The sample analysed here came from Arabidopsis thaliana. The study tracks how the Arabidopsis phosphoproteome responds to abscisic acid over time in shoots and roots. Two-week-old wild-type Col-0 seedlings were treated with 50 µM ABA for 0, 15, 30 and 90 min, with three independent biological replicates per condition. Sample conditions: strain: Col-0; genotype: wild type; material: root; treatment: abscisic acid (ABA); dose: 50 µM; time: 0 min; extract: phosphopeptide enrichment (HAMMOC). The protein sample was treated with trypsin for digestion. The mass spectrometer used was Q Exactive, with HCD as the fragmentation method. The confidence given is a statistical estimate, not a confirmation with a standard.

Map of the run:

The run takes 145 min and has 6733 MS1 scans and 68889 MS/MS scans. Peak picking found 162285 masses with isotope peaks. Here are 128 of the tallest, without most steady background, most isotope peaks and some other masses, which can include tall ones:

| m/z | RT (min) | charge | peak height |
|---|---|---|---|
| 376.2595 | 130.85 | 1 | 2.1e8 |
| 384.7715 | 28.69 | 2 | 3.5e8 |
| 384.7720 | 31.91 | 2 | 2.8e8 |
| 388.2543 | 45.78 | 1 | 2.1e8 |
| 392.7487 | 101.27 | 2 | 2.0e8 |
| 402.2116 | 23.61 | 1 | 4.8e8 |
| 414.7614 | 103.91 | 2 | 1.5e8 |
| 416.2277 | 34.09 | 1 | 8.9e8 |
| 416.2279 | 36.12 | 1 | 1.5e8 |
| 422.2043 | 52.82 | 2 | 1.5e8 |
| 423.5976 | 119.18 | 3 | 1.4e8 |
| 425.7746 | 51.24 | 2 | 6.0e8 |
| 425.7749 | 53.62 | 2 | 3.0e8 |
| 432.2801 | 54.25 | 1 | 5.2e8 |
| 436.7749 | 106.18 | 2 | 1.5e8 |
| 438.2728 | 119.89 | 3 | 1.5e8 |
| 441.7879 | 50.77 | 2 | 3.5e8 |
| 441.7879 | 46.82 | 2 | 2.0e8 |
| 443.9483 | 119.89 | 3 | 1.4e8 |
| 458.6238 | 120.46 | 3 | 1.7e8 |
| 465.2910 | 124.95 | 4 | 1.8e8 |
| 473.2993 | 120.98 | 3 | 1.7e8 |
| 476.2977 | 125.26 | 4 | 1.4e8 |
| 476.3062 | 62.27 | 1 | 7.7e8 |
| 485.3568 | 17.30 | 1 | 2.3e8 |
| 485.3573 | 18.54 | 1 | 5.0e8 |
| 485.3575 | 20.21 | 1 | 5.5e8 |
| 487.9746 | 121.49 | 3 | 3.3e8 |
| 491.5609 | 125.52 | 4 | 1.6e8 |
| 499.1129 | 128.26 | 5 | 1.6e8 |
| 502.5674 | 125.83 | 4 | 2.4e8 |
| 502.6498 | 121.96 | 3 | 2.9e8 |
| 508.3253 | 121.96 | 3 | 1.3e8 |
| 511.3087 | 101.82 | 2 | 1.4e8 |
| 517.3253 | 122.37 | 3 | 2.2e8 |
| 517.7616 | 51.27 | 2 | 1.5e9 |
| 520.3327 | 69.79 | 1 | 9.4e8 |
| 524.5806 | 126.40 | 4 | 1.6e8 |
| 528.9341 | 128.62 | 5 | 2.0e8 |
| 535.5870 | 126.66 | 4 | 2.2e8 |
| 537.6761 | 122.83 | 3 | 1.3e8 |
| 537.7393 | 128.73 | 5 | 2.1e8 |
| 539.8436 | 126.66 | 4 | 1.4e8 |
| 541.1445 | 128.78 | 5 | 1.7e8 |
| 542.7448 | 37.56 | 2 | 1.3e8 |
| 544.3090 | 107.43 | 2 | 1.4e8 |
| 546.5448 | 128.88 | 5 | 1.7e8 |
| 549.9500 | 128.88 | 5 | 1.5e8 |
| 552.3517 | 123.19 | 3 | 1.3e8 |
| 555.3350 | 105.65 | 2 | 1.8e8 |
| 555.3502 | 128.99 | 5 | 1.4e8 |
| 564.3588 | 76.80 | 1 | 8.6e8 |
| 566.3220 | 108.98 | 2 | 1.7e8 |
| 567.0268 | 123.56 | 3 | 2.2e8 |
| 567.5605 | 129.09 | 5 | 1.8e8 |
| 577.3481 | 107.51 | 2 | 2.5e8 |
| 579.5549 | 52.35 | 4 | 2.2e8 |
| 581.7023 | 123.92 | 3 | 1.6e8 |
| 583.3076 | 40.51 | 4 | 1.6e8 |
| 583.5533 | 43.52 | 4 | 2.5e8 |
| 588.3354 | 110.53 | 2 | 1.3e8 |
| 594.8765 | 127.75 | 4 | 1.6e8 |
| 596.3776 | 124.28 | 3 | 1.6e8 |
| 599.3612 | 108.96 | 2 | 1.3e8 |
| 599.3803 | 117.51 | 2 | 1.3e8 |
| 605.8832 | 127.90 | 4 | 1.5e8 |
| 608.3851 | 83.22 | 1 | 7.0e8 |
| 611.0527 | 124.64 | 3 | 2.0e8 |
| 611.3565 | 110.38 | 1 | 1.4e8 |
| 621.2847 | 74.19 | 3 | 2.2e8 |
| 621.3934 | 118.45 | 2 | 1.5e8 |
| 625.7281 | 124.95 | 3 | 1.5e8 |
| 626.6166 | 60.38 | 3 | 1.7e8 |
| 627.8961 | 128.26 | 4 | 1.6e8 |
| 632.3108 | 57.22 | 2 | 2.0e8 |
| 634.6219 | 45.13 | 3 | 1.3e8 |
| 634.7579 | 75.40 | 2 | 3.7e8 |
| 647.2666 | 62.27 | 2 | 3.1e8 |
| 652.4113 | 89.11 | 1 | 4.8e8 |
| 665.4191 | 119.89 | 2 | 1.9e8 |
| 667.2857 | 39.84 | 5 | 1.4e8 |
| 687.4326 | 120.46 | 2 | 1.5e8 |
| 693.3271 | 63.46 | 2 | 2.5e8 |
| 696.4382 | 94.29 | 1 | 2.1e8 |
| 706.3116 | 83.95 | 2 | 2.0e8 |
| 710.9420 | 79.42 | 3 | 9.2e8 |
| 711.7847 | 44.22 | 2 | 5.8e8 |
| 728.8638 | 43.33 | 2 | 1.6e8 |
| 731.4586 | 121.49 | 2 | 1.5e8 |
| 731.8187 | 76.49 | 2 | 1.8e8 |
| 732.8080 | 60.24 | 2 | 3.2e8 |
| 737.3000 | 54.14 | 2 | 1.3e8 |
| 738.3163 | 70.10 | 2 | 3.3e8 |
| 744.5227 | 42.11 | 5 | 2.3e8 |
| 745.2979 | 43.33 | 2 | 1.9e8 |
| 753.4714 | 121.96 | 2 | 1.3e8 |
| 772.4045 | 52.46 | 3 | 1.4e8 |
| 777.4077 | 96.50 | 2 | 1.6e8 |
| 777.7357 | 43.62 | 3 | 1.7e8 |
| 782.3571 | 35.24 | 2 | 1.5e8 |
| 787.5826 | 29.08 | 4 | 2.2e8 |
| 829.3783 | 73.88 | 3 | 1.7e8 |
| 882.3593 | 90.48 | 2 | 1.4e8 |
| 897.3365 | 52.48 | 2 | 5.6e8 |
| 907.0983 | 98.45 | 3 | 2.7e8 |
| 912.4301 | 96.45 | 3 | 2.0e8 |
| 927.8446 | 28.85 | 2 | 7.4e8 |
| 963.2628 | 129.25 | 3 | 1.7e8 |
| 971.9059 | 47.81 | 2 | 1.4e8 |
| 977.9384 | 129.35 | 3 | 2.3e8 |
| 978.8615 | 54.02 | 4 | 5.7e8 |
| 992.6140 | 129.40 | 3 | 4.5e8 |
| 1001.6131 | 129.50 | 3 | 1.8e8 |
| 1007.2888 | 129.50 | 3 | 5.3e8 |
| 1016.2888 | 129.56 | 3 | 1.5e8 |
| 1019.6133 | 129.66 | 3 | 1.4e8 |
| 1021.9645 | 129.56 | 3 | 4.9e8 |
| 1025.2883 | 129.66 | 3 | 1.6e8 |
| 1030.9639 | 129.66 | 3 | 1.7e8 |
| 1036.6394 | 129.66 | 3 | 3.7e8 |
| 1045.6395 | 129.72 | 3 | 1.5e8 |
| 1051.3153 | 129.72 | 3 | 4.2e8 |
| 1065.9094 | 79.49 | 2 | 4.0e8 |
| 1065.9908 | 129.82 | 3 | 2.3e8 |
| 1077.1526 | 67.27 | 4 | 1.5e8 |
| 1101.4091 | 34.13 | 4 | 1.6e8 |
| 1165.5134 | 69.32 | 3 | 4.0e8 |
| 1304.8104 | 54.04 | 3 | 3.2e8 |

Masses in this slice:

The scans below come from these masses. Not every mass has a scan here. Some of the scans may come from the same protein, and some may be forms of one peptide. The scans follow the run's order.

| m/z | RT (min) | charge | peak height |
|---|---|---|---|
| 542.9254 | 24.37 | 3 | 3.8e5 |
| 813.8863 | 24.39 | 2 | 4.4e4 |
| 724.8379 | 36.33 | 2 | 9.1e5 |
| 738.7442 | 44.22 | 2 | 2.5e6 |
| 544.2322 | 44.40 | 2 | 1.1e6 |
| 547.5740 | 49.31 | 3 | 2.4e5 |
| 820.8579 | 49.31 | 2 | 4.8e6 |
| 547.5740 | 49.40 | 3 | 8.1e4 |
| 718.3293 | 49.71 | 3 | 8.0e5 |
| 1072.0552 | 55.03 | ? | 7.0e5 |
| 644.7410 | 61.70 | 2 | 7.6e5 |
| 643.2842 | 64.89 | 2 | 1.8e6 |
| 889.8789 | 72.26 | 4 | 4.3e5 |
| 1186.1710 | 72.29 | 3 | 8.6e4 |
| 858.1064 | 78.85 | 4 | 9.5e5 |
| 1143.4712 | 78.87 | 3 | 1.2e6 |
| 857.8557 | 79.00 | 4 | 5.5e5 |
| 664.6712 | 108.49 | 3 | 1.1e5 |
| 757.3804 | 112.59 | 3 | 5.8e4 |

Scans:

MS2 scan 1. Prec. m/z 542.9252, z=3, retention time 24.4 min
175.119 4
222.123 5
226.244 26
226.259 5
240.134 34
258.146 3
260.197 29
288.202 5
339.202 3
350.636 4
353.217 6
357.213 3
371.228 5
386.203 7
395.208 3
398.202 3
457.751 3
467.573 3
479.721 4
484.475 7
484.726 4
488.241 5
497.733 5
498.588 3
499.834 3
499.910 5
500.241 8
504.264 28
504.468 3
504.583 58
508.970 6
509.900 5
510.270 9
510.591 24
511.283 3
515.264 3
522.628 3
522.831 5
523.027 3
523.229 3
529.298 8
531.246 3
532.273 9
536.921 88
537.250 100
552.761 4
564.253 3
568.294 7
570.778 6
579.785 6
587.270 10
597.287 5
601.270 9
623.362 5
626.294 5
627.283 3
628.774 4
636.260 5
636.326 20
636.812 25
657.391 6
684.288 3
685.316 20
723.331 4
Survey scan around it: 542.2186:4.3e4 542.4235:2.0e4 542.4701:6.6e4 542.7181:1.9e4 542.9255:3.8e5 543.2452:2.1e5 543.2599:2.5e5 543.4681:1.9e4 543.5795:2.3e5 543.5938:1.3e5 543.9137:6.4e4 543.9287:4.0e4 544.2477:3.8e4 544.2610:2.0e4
Likeliest peptide: EKLEDEQKS[Phospho]AEIK - 99%
Protein: Uncharacterized protein (MGO3.1, Q9LVH1)
Fragment assignments: 537.250 [precursor-NH3+++] | 536.921 [precursor-H2O+++] | 240.134 [b2-H2O] | 260.197 [y2] | 685.316 [y11++] | 636.326 [y11-H3PO4++] | 510.270 [precursor-H3PO4+++] | 500.241 [y12+++ iso1] | 529.298 [y5-H3PO4] | 386.203 [int(EQK)] | 570.778 [b10-H3PO4++] | 353.217 [b3-H2O] | 579.785 [y10-H3PO4++] | 657.391 [y6-H3PO4] | 499.910 [y12+++] | 597.287 [b5-H2O] | 371.228 [b3] | 497.733 [y8-H2O++] | 628.774 [y10++] | 564.253 [y9++] | 258.146 [b2] | 457.751 [y8-H3PO4++] | 515.264 [y9-H3PO4++] | 684.288 [b11++]

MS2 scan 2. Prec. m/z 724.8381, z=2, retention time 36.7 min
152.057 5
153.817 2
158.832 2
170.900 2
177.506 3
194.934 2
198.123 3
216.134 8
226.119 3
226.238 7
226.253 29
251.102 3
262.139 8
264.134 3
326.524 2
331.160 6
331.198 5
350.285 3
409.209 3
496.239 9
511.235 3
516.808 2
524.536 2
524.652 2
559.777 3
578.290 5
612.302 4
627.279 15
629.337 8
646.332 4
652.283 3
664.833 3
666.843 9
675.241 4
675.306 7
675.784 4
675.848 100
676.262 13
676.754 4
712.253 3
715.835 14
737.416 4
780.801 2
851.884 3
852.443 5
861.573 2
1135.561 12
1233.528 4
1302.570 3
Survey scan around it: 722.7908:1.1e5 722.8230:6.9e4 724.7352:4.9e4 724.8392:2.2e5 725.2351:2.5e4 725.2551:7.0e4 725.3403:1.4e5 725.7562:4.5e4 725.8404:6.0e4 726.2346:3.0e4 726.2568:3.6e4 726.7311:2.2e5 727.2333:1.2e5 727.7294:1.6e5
Likeliest peptide: SKDS[Phospho]VDKISFDK - 99%
Protein: Uncharacterized protein F14F8_60 (F14F8_60, Q9LFV8)
Fragment assignments: 675.848 [precursor-H3PO4++] | 715.835 [precursor-H2O++] | 1135.561 [y10-H3PO4] | 496.239 [y4] | 216.134 [b2] | 262.139 [y2] | 331.160 [b3] | 852.443 [y7] | 737.416 [y6] | 1233.528 [y10] | 198.123 [b2-H2O] | 409.209 [y3] | 712.253 [b6]

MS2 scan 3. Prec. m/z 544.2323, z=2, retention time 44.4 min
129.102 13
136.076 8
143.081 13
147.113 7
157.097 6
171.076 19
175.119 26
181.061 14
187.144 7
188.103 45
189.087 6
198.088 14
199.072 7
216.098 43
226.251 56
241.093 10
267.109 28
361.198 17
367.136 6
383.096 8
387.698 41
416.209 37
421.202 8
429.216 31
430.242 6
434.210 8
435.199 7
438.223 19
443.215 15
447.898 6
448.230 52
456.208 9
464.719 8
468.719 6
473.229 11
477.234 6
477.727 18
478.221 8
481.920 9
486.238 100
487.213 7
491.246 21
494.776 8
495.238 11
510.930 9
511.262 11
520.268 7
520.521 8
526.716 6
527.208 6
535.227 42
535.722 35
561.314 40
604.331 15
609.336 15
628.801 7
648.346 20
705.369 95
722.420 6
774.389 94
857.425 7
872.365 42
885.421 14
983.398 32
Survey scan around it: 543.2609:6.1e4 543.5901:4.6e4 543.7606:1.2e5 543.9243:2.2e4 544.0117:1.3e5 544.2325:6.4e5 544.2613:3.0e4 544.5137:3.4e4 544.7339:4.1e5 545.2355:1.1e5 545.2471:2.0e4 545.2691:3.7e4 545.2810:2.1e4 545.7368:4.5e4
Likeliest peptide: NTS[Phospho]GSLSWR - 99%
Protein: Uncharacterized protein F14F8_60 (F14F8_60, Q9LFV8)
Fragment assignments: 705.369 [y6] | 774.389 [y7-H3PO4] | 448.230 [y3] | 188.103 [a2] | 216.098 [b2] | 535.227 [precursor-H2O++] | 872.365 [y7] | 387.698 [y7-H3PO4++] | 561.314 [y4] | 535.722 [precursor-NH3++] | 175.119 [y1] | 648.346 [y5] | 438.223 [y8-H3PO4++] | 361.198 [y2] | 198.088 [b2-H2O] | 383.096 [b3] | 199.072 [b2-NH3] | 487.213 [y8++]

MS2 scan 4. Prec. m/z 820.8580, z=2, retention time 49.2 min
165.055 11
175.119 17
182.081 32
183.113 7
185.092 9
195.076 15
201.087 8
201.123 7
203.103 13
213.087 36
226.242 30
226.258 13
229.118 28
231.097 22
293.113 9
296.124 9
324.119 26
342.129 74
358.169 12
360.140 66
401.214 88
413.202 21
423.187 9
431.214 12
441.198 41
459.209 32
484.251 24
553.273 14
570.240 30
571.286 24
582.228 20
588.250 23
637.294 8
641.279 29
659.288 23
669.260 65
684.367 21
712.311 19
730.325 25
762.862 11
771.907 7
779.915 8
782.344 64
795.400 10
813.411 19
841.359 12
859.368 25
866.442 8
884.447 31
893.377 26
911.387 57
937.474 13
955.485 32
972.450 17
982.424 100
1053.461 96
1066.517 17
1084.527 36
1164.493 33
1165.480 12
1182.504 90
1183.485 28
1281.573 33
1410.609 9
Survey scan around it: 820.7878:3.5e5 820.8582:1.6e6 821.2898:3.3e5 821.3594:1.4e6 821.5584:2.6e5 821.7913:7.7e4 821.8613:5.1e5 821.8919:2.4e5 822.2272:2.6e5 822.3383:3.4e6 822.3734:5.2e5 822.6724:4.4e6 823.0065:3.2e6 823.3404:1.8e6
Likeliest peptide: ETEVEAAEIST[Phospho]PER - 99%
Protein: a variant or close relative of Sister chromatid cohesion protein PDS5 homolog C (PDS5C, Q8GUP3)
Fragment assignments: 982.424 [y8] | 1053.461 [y9] | 1182.504 [y10] | 401.214 [y3] | 342.129 [b3-H2O] | 360.140 [b3] | 669.260 [y5] | 782.344 [y6] | 911.387 [y7] | 441.198 [b4-H2O] | 1084.527 [y10-H3PO4] | 213.087 [b2-H2O] | 1164.493 [y10-H2O] | 1281.573 [y11] | 459.209 [b4] | 955.485 [y9-H3PO4] | 884.447 [y8-H3PO4] | 570.240 [b5-H2O] | 229.118 [int(EV)] | 893.377 [y7-H2O] | 859.368 [b8] | 730.325 [b7] | 571.286 [y5-H3PO4] | 484.251 [y4-H3PO4] | 659.288 [b6] | 588.250 [b5] | 231.097 [b2] | 684.367 [y6-H3PO4] | 582.228 [y4] | 813.411 [y7-H3PO4] | 712.311 [b7-H2O] | 972.450 [b9] | 175.119 [y1] | 203.103 [a2] | 1165.480 [y10-NH3] | 431.214 [a4] | 841.359 [b8-H2O] | 1410.609 [y12] | 201.087 [int(EA)] | 183.113 [int(IS-H2O)] | 201.123 [int(IS)]

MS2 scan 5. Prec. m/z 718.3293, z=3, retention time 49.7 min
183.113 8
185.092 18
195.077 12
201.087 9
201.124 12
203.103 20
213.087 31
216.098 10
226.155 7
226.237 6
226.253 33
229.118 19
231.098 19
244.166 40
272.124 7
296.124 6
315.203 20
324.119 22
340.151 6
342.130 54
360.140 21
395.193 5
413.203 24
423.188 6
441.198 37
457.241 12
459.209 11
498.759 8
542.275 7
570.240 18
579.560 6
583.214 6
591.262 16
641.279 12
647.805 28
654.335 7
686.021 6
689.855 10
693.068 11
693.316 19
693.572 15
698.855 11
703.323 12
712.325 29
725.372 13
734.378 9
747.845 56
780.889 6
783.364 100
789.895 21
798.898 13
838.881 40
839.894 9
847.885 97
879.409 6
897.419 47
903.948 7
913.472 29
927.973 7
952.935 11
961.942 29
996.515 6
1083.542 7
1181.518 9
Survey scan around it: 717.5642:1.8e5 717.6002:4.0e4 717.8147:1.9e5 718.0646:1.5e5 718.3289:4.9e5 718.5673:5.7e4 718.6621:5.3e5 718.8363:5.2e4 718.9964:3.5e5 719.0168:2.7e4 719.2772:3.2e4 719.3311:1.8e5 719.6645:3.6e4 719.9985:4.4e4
Against scan 4, the neutral mass is about 512.26 Da heavier. Shared peaks include scan 4's b2, b3 and b4. Moved by the same mass: that scan's y3 to 913.472 (y8 here), y5 to 1181.518 (y10 here).
Likeliest peptide: ETEVEAAEIST[Phospho]PERTDAPK - 95%
Protein: a variant or close relative of Sister chromatid cohesion protein PDS5 homolog C (PDS5C, Q8GUP3)
Fragment assignments: 783.364 [y14++] | 847.885 [y15++] | 747.845 [y13++] | 342.130 [b3-H2O] | 897.419 [y16++] | 244.166 [y2] | 838.881 [y15-H2O++] | 441.198 [b4-H2O] | 213.087 [b2-H2O] | 961.942 [y17++] | 913.472 [y8] | 712.325 [y12++] | 647.805 [y11++] | 413.203 [y4-NH3] | 360.140 [b3] | 203.103 [a2] | 315.203 [y3] | 229.118 [int(EV)] | 231.098 [b2] | 570.240 [b5-H2O] | 591.262 [y10++] | 798.898 [y15-H3PO4++] | 641.279 [b6-H2O] | 201.124 [int(IS)] | 457.241 [y8++] | 703.323 [y12-H2O++] | 952.935 [y17-H2O++] | 698.855 [y13-H3PO4++] | 459.209 [b4] | 1181.518 [y10] | 201.087 [int(EA)] | 734.378 [y14-H3PO4++] | 498.759 [y9-H3PO4++] | 183.113 [int(IS-H2O)] | 1083.542 [y10-H3PO4] | 272.124 [int(EAA)] | 542.275 [y10-H3PO4++] | 226.155 [y2-H2O] | 996.515 [y9-H3PO4]

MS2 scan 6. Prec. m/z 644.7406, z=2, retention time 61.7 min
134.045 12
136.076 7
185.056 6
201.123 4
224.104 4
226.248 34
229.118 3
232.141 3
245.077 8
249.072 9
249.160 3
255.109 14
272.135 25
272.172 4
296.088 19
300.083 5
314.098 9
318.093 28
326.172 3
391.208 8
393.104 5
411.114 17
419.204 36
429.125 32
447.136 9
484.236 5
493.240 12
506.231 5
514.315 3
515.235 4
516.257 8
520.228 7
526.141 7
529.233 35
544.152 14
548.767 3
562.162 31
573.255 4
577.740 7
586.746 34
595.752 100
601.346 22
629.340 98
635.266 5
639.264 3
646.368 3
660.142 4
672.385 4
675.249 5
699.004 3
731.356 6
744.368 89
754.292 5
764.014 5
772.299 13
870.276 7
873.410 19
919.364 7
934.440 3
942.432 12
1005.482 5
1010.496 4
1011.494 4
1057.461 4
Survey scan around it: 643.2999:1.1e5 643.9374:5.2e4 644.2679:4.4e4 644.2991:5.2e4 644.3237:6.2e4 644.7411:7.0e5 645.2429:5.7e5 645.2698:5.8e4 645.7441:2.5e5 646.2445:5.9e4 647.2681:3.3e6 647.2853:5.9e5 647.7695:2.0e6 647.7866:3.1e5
Likeliest peptide: DRFPLDES[Phospho]DD - 99%
Protein: NYN domain-containing protein (Q8LDB6)
Fragment assignments: 595.752 [precursor-H3PO4++] | 629.340 [b5] | 744.368 [b6] | 419.204 [b3] | 529.233 [b9-H3PO4++] | 562.162 [y5-H3PO4] | 318.093 [y3-H3PO4] | 272.135 [b2] | 601.346 [a5] | 873.410 [b7] | 255.109 [b2-NH3] | 772.299 [y7-H3PO4] | 134.045 [y1] | 942.432 [b8-H3PO4] | 447.136 [y4-H3PO4] | 249.072 [y2] | 516.257 [b4] | 245.077 [int(DE)] | 391.208 [a3] | 919.364 [y8-H3PO4] | 870.276 [y7] | 675.249 [y6-H3PO4] | 660.142 [y5] | 1057.461 [b9-H3PO4] | 201.123 [int(LD-CO)] | 229.118 [int(LD)] | 326.172 [int(PLD)] | 514.315 [int(RFPL)]

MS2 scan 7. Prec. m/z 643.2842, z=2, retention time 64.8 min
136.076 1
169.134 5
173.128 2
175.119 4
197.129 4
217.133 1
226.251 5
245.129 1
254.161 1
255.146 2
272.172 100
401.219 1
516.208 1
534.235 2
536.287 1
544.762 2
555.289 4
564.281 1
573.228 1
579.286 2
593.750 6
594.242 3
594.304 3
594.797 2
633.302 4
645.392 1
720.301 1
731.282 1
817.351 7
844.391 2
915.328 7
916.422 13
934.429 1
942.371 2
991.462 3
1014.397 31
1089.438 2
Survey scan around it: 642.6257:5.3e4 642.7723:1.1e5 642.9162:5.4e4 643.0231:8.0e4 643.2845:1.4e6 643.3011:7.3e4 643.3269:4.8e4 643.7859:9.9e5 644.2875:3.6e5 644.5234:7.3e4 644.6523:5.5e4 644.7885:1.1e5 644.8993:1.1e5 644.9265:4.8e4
Likeliest peptide: VPFGYS[Phospho]PADPR - 99%
Protein: Uncharacterized protein F14F8_60 (F14F8_60, Q9LFV8)
Fragment assignments: 272.172 [y2] | 1014.397 [b9] | 916.422 [b9-H3PO4] | 593.750 [y10++] | 169.134 [a2] | 197.129 [b2] | 555.289 [y5] | 633.302 [b6-H3PO4] | 175.119 [y1] | 991.462 [y9-H3PO4] | 1089.438 [y9] | 942.371 [y8] | 844.391 [y8-H3PO4] | 544.762 [y10-H3PO4++] | 255.146 [y2-NH3] | 564.281 [b5] | 536.287 [a5] | 136.076 [Y immonium] | 217.133 [int(PF-CO)] | 401.219 [b4] | 254.161 [y2-H2O] | 731.282 [b6] | 245.129 [int(PF)]

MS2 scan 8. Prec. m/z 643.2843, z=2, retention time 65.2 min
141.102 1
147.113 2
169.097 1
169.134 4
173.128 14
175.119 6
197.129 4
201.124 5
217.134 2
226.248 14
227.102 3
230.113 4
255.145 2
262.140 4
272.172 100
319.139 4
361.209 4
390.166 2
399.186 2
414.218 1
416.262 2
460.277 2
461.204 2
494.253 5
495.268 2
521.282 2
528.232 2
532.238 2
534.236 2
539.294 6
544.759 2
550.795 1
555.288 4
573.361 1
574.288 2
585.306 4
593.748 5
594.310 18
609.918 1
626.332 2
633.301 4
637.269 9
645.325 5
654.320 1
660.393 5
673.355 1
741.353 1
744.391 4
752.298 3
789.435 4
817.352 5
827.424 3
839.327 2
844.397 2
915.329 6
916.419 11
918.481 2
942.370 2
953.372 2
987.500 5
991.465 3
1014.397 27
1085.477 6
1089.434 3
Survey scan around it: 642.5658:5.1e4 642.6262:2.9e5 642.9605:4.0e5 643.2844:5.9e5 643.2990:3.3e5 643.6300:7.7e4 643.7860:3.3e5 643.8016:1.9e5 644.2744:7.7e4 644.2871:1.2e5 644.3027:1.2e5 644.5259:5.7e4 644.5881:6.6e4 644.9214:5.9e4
Same precursor as scan 7 and at about the same time. The peaks in common include that scan's b2, b9, y1, y2, y5, y8, y9 and y10++.
Likeliest peptide: VPFGYS[Phospho]PADPR - 99%
Protein: Uncharacterized protein F14F8_60 (F14F8_60, Q9LFV8)
Fragment assignments: 272.172 [y2] | 1014.397 [b9] | 916.419 [b9-H3PO4] | 175.119 [y1] | 593.748 [y10++] | 633.301 [b6-H3PO4] | 169.134 [a2] | 555.288 [y5] | 197.129 [b2] | 991.465 [y9-H3PO4] | 1089.434 [y9] | 544.759 [y10-H3PO4++] | 844.397 [y8-H3PO4] | 942.370 [y8] | 255.145 [y2-NH3] | 169.097 [int(PA)] | 141.102 [int(PA-CO)]

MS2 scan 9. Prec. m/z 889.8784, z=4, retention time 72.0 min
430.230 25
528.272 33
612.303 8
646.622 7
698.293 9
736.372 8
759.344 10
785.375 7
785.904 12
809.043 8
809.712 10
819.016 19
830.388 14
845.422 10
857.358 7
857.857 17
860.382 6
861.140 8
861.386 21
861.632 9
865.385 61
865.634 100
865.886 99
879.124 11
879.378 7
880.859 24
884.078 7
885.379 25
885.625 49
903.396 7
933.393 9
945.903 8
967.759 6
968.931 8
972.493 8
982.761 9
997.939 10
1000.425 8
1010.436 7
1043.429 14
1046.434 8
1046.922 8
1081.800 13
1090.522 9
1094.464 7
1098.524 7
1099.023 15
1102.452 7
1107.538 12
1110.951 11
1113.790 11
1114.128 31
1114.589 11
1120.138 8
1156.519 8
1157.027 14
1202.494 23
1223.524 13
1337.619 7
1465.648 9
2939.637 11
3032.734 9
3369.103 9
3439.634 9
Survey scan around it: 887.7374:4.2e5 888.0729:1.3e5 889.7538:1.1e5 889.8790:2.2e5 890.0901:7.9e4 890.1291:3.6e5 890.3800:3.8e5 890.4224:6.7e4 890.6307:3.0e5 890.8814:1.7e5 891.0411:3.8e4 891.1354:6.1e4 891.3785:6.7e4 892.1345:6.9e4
Likeliest peptide: KAWEEDTFSELEGDDHTAGSES[Phospho]PKAEAEPDAK - 65%; KAWEEDTFSELEGDDHTAGS[Phospho]ESPKAEAEPDAK - 15%; KAWEEDTFSELEGDDHT[Phospho]AGSESPKAEAEPDAK - 10%
These differ only in where the modification sits.
Protein: DExH-box ATP-dependent RNA helicase DExH11 (SKI2, F4JAA5)
Fragment assignments (top candidate): 865.634 [precursor-H3PO4++++ iso1] | 865.886 [precursor-H3PO4++++ iso2] | 865.385 [precursor-H3PO4++++] | 885.625 [precursor-NH3++++] | 528.272 [y10++] | 1114.128 [b30+++ iso1] | 430.230 [y4] | 885.379 [precursor-H2O++++] | 1202.494 [b22-H3PO4++] | 857.857 [y31++++] | 830.388 [y8] | 1223.524 [b10] | 1110.951 [y21++] | 1113.790 [b30+++] | 933.393 [b25+++] | 1465.648 [b12] | 968.931 [y19-H3PO4++] | 612.303 [y6-H2O] | 1046.434 [y20++] | 1102.452 [y21-NH3++] | 785.375 [y16-H3PO4++] | 860.382 [b7]

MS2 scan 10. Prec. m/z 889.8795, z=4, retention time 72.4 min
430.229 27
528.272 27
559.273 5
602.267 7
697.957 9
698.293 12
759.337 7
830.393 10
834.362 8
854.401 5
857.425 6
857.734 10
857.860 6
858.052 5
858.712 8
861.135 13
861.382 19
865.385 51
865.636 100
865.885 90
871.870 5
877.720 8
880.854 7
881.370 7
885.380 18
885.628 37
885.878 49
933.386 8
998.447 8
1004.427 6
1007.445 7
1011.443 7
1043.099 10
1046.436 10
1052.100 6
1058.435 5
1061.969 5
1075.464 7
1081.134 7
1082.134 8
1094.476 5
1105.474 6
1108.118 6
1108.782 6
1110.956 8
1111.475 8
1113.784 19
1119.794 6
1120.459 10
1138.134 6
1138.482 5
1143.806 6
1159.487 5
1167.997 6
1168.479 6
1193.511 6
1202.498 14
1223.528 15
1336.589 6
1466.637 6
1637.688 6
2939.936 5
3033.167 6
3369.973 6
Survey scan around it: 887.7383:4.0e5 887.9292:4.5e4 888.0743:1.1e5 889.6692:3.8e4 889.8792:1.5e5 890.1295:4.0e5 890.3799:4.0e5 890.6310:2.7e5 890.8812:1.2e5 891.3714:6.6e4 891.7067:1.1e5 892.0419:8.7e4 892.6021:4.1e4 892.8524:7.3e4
Likeliest peptide: KAWEEDTFSELEGDDHTAGSES[Phospho]PKAEAEPDAK - 85%; KAWEEDTFSELEGDDHTAGS[Phospho]ESPKAEAEPDAK - 10%
These differ only in where the modification sits.
Protein: DExH-box ATP-dependent RNA helicase DExH11 (SKI2, F4JAA5)
Fragment assignments (top candidate): 865.636 [precursor-H3PO4++++ iso1] | 865.885 [precursor-H3PO4++++ iso2] | 865.385 [precursor-H3PO4++++] | 885.878 [precursor-NH3++++ iso1] | 885.628 [precursor-NH3++++] | 430.229 [y4] | 528.272 [y10++] | 1113.784 [b30+++] | 885.380 [precursor-H2O++++] | 1223.528 [b10] | 1202.498 [b22-H3PO4++] | 698.293 [y20+++ iso1] | 830.393 [y8] | 1046.436 [y20++] | 1043.099 [b28+++] | 697.957 [y20+++] | 834.362 [y16++] | 933.386 [b25+++] | 1110.956 [y21++] | 1007.445 [b8] | 602.267 [y17+++] | 759.337 [b6] | 1075.464 [b29+++] | 1119.794 [y30+++] | 1336.589 [b11] | 1167.997 [b21++] | 857.860 [y31++++] | 1637.688 [b14] | 1061.969 [y21-H3PO4++] | 1159.487 [b21-NH3++] | 559.273 [y5] | 1094.476 [b9]

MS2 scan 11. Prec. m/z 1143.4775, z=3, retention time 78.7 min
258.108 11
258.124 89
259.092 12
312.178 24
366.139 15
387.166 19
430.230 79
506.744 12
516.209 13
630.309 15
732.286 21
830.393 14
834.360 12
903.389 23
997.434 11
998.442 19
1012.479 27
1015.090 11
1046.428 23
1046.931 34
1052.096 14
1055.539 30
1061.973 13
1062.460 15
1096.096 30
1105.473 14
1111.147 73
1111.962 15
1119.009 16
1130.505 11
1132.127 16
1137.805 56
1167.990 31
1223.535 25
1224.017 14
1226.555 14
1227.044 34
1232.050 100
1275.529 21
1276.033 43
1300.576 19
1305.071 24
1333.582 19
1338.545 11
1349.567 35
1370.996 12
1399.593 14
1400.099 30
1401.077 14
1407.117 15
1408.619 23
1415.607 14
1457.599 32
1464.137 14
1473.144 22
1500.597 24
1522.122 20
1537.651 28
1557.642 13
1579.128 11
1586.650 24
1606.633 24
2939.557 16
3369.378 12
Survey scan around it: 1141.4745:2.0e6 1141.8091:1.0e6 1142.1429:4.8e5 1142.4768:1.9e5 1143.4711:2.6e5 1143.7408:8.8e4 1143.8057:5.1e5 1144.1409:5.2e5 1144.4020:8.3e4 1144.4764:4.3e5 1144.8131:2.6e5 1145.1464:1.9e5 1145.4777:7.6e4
Relative to scan 10, the neutral mass is about 128.08 Da lighter. The peaks in common include that scan's y4, y8, y16++ and y20++.
Likeliest peptide: AWEEDTFSELEGDDHTAGSES[Phospho]PKAEAEPDAK - 70%; AWEEDTFSELEGDDHTAGS[Phospho]ESPKAEAEPDAK - 10%; AWEEDTFSELEGDDHT[Phospho]AGSESPKAEAEPDAK - 10%
These differ only in where the modification sits.
Protein: DExH-box ATP-dependent RNA helicase DExH11 (SKI2, F4JAA5)
Fragment assignments (top candidate): 258.124 [b2] | 430.230 [y4] | 1137.805 [precursor-NH3+++] | 1276.033 [y24++ iso1] | 1046.931 [y20++ iso1] | 1400.099 [y26++ iso1] | 1055.539 [y10] | 1606.633 [b14-H2O] | 1046.428 [y20++] | 1275.529 [y24++] | 732.286 [b6] | 387.166 [b3] | 630.309 [y6] | 1399.593 [y26++] | 830.393 [y8] | 516.209 [b4] | 834.360 [y16++] | 997.434 [y20-H3PO4++]

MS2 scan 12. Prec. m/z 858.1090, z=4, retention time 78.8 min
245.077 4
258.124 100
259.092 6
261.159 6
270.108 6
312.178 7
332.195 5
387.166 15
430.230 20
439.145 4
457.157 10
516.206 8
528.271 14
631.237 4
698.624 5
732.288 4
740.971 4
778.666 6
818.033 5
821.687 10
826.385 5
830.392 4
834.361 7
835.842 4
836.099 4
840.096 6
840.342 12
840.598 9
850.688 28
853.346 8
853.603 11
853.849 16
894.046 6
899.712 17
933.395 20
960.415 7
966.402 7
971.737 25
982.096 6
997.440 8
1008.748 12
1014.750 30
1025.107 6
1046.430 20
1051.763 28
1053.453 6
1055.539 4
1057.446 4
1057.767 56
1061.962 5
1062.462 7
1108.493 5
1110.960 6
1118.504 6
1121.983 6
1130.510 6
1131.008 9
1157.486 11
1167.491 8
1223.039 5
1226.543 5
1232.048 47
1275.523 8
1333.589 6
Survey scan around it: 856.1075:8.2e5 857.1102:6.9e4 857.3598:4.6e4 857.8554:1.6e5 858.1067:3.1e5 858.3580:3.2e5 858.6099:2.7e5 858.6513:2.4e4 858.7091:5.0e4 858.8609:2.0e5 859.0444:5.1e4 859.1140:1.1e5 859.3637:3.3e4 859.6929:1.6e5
Likeliest peptide: AWEEDTFSELEGDDHTAGSES[Phospho]PKAEAEPDAK picked at isotope +1 - 70%; AWEEDTFSELEGDDHTAGS[Phospho]ESPKAEAEPDAK picked at isotope +1 - 20%; AWEEDTFSELEGDDHT[Phospho]AGSESPKAEAEPDAK picked at isotope +1 - 10%
These differ only in where the modification sits.
Protein: DExH-box ATP-dependent RNA helicase DExH11 (SKI2, F4JAA5)
Fragment assignments (top candidate): 258.124 [b2] | 1057.767 [y29+++] | 1014.750 [y28+++] | 850.688 [y24+++] | 971.737 [y27+++] | 1046.430 [y20++] | 430.230 [y4] | 933.395 [y26+++] | 899.712 [y25+++] | 853.849 [precursor-NH3++++ iso1] | 387.166 [b3] | 528.271 [y10++] | 840.342 [y30++++ iso1] | 853.603 [precursor-NH3++++] | 821.687 [y23+++] | 840.598 [y30++++ iso2] | 853.346 [precursor-H2O++++] | 997.440 [y20-H3PO4++] | 1275.523 [y24++] | 1167.491 [y22++] | 516.206 [b4] | 834.361 [y16++] | 1062.462 [y21-H3PO4++ iso1] | 960.415 [y18++] | 1118.504 [y22-H3PO4++] | 778.666 [y22+++] | 259.092 [int(EE)] | 1110.960 [y21++] | 840.096 [y30++++] | 1226.543 [y24-H3PO4++] | 1061.962 [y21-H3PO4++] | 1055.539 [y10] | 732.288 [b6] | 631.237 [b5] | 245.077 [int(ED)] | 740.971 [y21+++] | 830.392 [y8]

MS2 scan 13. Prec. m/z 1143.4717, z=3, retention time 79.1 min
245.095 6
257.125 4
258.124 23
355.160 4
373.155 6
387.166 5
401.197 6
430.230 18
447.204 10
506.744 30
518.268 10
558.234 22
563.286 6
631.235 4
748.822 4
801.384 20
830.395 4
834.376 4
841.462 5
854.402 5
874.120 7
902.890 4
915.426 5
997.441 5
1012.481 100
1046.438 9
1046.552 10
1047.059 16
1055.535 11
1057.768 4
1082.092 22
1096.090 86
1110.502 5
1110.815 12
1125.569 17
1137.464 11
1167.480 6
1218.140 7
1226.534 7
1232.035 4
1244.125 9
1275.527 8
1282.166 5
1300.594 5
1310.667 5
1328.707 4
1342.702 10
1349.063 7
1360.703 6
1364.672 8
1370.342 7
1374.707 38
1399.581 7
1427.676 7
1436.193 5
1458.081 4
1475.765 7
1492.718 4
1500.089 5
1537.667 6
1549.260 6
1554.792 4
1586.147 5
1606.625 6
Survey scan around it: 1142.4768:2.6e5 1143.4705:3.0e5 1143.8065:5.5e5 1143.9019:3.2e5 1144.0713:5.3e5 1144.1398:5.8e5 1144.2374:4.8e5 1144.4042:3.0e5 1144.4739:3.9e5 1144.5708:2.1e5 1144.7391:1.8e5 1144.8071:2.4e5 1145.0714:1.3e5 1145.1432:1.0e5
Relative to scan 10, this peptide measures about 128.10 Da lighter. Shared peaks include scan 10's y4 and y8. Moved by the same mass: scan 10's b6 to 631.235 (b5 here).
Likeliest peptide: AWEEDTFSELEGDDHTAGSES[Phospho]PKAEAEPDAK - 65%; AWEEDTFSELEGDDHTAGS[Phospho]ESPKAEAEPDAK - 15%; AWEEDTFSELEGDDHT[Phospho]AGSESPKAEAEPDAK - 10%
These differ only in where the modification sits.
Protein: DExH-box ATP-dependent RNA helicase DExH11 (SKI2, F4JAA5)
Fragment assignments (top candidate): 258.124 [b2] | 430.230 [y4] | 1110.815 [precursor-H3PO4+++] | 1137.464 [precursor-H2O+++] | 1055.535 [y10] | 1275.527 [y24++] | 1226.534 [y24-H3PO4++] | 1349.063 [y25++] | 1399.581 [y26++] | 1606.625 [b14-H2O] | 1500.089 [b27++] | 387.166 [b3] | 1586.147 [y29++] | 997.441 [y20-H3PO4++] | 902.890 [y17++] | 631.235 [b5] | 1057.768 [y29+++] | 830.395 [y8]

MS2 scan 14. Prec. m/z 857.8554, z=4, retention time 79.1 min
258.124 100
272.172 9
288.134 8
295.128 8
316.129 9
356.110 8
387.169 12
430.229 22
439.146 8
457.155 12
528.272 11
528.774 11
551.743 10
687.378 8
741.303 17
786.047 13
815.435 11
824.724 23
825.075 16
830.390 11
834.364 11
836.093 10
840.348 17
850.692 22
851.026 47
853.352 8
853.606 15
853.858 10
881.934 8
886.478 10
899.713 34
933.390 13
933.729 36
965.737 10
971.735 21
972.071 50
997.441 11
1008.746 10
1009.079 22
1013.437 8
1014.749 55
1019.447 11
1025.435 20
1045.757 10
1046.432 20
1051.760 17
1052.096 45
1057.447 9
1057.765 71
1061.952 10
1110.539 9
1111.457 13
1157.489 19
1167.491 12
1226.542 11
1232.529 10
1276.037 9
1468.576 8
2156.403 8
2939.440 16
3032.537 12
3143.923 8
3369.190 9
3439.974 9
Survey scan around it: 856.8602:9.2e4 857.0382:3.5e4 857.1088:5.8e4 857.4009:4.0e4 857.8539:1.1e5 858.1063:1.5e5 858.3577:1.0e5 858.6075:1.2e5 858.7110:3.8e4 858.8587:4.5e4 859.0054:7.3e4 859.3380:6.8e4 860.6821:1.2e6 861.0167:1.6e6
Relative to scan 10, the neutral mass is about 128.10 Da lighter. Recurring here: scan 10's y4, y8, y10++, y16++ and y20++.
Likeliest peptide: AWEEDTFSELEGDDHTAGSES[Phospho]PKAEAEPDAK - 65%; AWEEDTFSELEGDDHTAGS[Phospho]ESPKAEAEPDAK - 15%; AWEEDTFSELEGDDHT[Phospho]AGSESPKAEAEPDAK - 10%
These differ only in where the modification sits.
Protein: DExH-box ATP-dependent RNA helicase DExH11 (SKI2, F4JAA5)
Fragment assignments (top candidate): 258.124 [b2] | 1057.765 [y29+++] | 1014.749 [y28+++] | 972.071 [y27+++ iso1] | 851.026 [y24+++ iso1] | 933.729 [y26+++ iso1] | 899.713 [y25+++] | 850.692 [y24+++] | 430.229 [y4] | 971.735 [y27+++] | 1046.432 [y20++] | 853.606 [precursor-NH3++++] | 933.390 [y26+++] | 387.169 [b3] | 1167.491 [y22++] | 830.390 [y8] | 997.441 [y20-H3PO4++] | 528.774 [y10++ iso1] | 1226.542 [y24-H3PO4++] | 528.272 [y10++] | 834.364 [y16++] | 853.858 [precursor-NH3++++ iso1] | 1061.952 [y21-H3PO4++] | 316.129 [int(WE)] | 288.134 [int(WE-CO)] | 853.352 [precursor-H2O++++]

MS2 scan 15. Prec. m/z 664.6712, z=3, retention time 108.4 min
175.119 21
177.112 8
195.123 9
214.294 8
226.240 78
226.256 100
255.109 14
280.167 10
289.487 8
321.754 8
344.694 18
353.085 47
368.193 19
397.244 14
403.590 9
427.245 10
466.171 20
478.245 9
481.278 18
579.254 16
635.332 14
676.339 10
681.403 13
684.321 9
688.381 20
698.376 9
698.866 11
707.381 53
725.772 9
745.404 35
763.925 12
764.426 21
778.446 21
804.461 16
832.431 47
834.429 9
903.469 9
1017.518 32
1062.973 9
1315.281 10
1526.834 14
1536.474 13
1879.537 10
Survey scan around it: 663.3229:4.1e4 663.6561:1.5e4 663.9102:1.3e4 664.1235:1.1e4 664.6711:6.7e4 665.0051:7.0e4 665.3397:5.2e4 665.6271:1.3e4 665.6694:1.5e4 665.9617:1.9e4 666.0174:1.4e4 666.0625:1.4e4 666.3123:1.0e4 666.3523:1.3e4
Likeliest peptide: S[Phospho]GQLLPSLVNASGPLM[Oxidation]GVR - 99%
Protein: Uncharacterized protein F14F8_60 (F14F8_60, Q9LFV8)
Fragment assignments: 707.381 [y14++] | 832.431 [y8] | 353.085 [b3] | 745.404 [y7] | 1017.518 [y10] | 764.426 [y15++ iso1] | 175.119 [y1] | 778.446 [b8-H3PO4] | 688.381 [y6] | 466.171 [b4] | 368.193 [b4-H3PO4] | 344.694 [y6++] | 481.278 [b5-H3PO4] | 579.254 [b5] | 255.109 [b3-H3PO4] | 397.244 [int(PSLV)] | 1526.834 [y15] | 681.403 [y7-CH4SO] | 763.925 [y15++] | 698.866 [y14-NH3++] | 903.469 [y9] | 478.245 [y4] | 698.376 [y14-H2O++]

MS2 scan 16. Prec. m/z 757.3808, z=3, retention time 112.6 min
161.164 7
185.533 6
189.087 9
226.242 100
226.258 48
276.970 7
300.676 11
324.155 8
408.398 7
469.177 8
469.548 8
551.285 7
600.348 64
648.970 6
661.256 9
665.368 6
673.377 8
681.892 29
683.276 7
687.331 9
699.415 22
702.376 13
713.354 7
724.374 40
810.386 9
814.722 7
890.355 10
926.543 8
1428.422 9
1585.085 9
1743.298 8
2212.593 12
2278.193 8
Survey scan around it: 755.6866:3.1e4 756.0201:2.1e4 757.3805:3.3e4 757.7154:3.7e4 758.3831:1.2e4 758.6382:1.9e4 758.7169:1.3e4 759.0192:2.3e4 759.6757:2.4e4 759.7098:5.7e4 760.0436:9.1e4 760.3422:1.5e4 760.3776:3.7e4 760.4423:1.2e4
Likeliest peptide: SASGPLS[Phospho]PMPPELNIVPVATGR - 35%; S[Phospho]ASGPLSPMPPELNIVPVATGR - 20%; SAS[Phospho]GPLSPMPPELNIVPVATGR - 10%
These differ only in where the modification sits.
Protein: Uncharacterized protein F14F8_60 (F14F8_60, Q9LFV8), if the peptide is right
Fragment assignments (top candidate): 600.348 [y6] | 681.892 [y13++] | 699.415 [y7] | 300.676 [y6++] | 890.355 [b9-H2O] | 810.386 [b9-H3PO4] | 324.155 [int(PPE)] | 673.377 [y13-NH3++] | 926.543 [y9] | 551.285 [int(PPELN)]

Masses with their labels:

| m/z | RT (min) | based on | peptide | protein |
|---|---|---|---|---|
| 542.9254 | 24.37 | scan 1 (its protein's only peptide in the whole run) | EKLEDEQKS[Phospho]AEIK | MGO3.1 (rests on one peptide) |
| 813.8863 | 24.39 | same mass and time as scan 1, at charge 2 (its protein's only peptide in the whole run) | EKLEDEQKS[Phospho]AEIK | MGO3.1 (rests on one peptide) |
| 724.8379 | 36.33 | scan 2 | SKDS[Phospho]VDKISFDK | Uncharacterized protein F14F8_60 (Q9LFV8) |
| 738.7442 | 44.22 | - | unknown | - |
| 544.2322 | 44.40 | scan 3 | NTS[Phospho]GSLSWR | Uncharacterized protein F14F8_60 (Q9LFV8) |
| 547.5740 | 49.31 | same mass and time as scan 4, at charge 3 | ETEVEAAEIST[Phospho]PER | a variant or close relative of PDS5C |
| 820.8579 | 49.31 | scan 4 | ETEVEAAEIST[Phospho]PER | a variant or close relative of PDS5C |
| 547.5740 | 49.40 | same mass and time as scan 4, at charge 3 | ETEVEAAEIST[Phospho]PER | a variant or close relative of PDS5C |
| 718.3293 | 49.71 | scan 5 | ETEVEAAEIST[Phospho]PERTDAPK | a variant or close relative of PDS5C |
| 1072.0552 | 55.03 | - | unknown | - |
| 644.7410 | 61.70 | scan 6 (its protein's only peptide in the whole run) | DRFPLDES[Phospho]DD | NYN domain-containing protein (Q8LDB6) (rests on one peptide) |
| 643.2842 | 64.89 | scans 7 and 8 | VPFGYS[Phospho]PADPR | Uncharacterized protein F14F8_60 (Q9LFV8) |
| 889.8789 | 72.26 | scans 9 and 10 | KAWEEDTFSELEGDDHTAGSES[Phospho]PKAEAEPDAK (site uncertain) | SKI2 |
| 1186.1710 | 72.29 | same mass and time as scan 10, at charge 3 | KAWEEDTFSELEGDDHTAGSES[Phospho]PKAEAEPDAK (site uncertain) | SKI2 |
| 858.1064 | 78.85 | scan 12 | AWEEDTFSELEGDDHTAGSES[Phospho]PKAEAEPDAK picked at isotope +1 (site uncertain) | SKI2 |
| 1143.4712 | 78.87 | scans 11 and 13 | AWEEDTFSELEGDDHTAGSES[Phospho]PKAEAEPDAK (site uncertain) | SKI2 |
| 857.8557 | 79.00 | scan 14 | AWEEDTFSELEGDDHTAGSES[Phospho]PKAEAEPDAK (site uncertain) | SKI2 |
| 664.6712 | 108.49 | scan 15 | S[Phospho]GQLLPSLVNASGPLM[Oxidation]GVR | Uncharacterized protein F14F8_60 (Q9LFV8) |
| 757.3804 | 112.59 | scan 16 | SASGPLS[Phospho]PMPPELNIVPVATGR (only a guess) | Uncharacterized protein F14F8_60 (Q9LFV8), if the peptide is right |

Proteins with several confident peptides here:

- Scans 2, 3, 7, 8 and 15: 4 peptides of Uncharacterized protein F14F8_60 (F14F8_60, Q9LFV8). These scans cover residues 1017-1028, 1080-1090, 1450-1458 and 1488-1506 of its 2163 residues. Scan 16 may belong here too.
- Scans 4 and 5: 2 peptides of Sister chromatid cohesion protein PDS5 homolog C (PDS5C, Q8GUP3) or of its close relatives.
- Scans 9, 10, 11, 12, 13 and 14: 2 peptides of DExH-box ATP-dependent RNA helicase DExH11 (SKI2, F4JAA5). These scans cover residues 254-285 of its 1347 residues.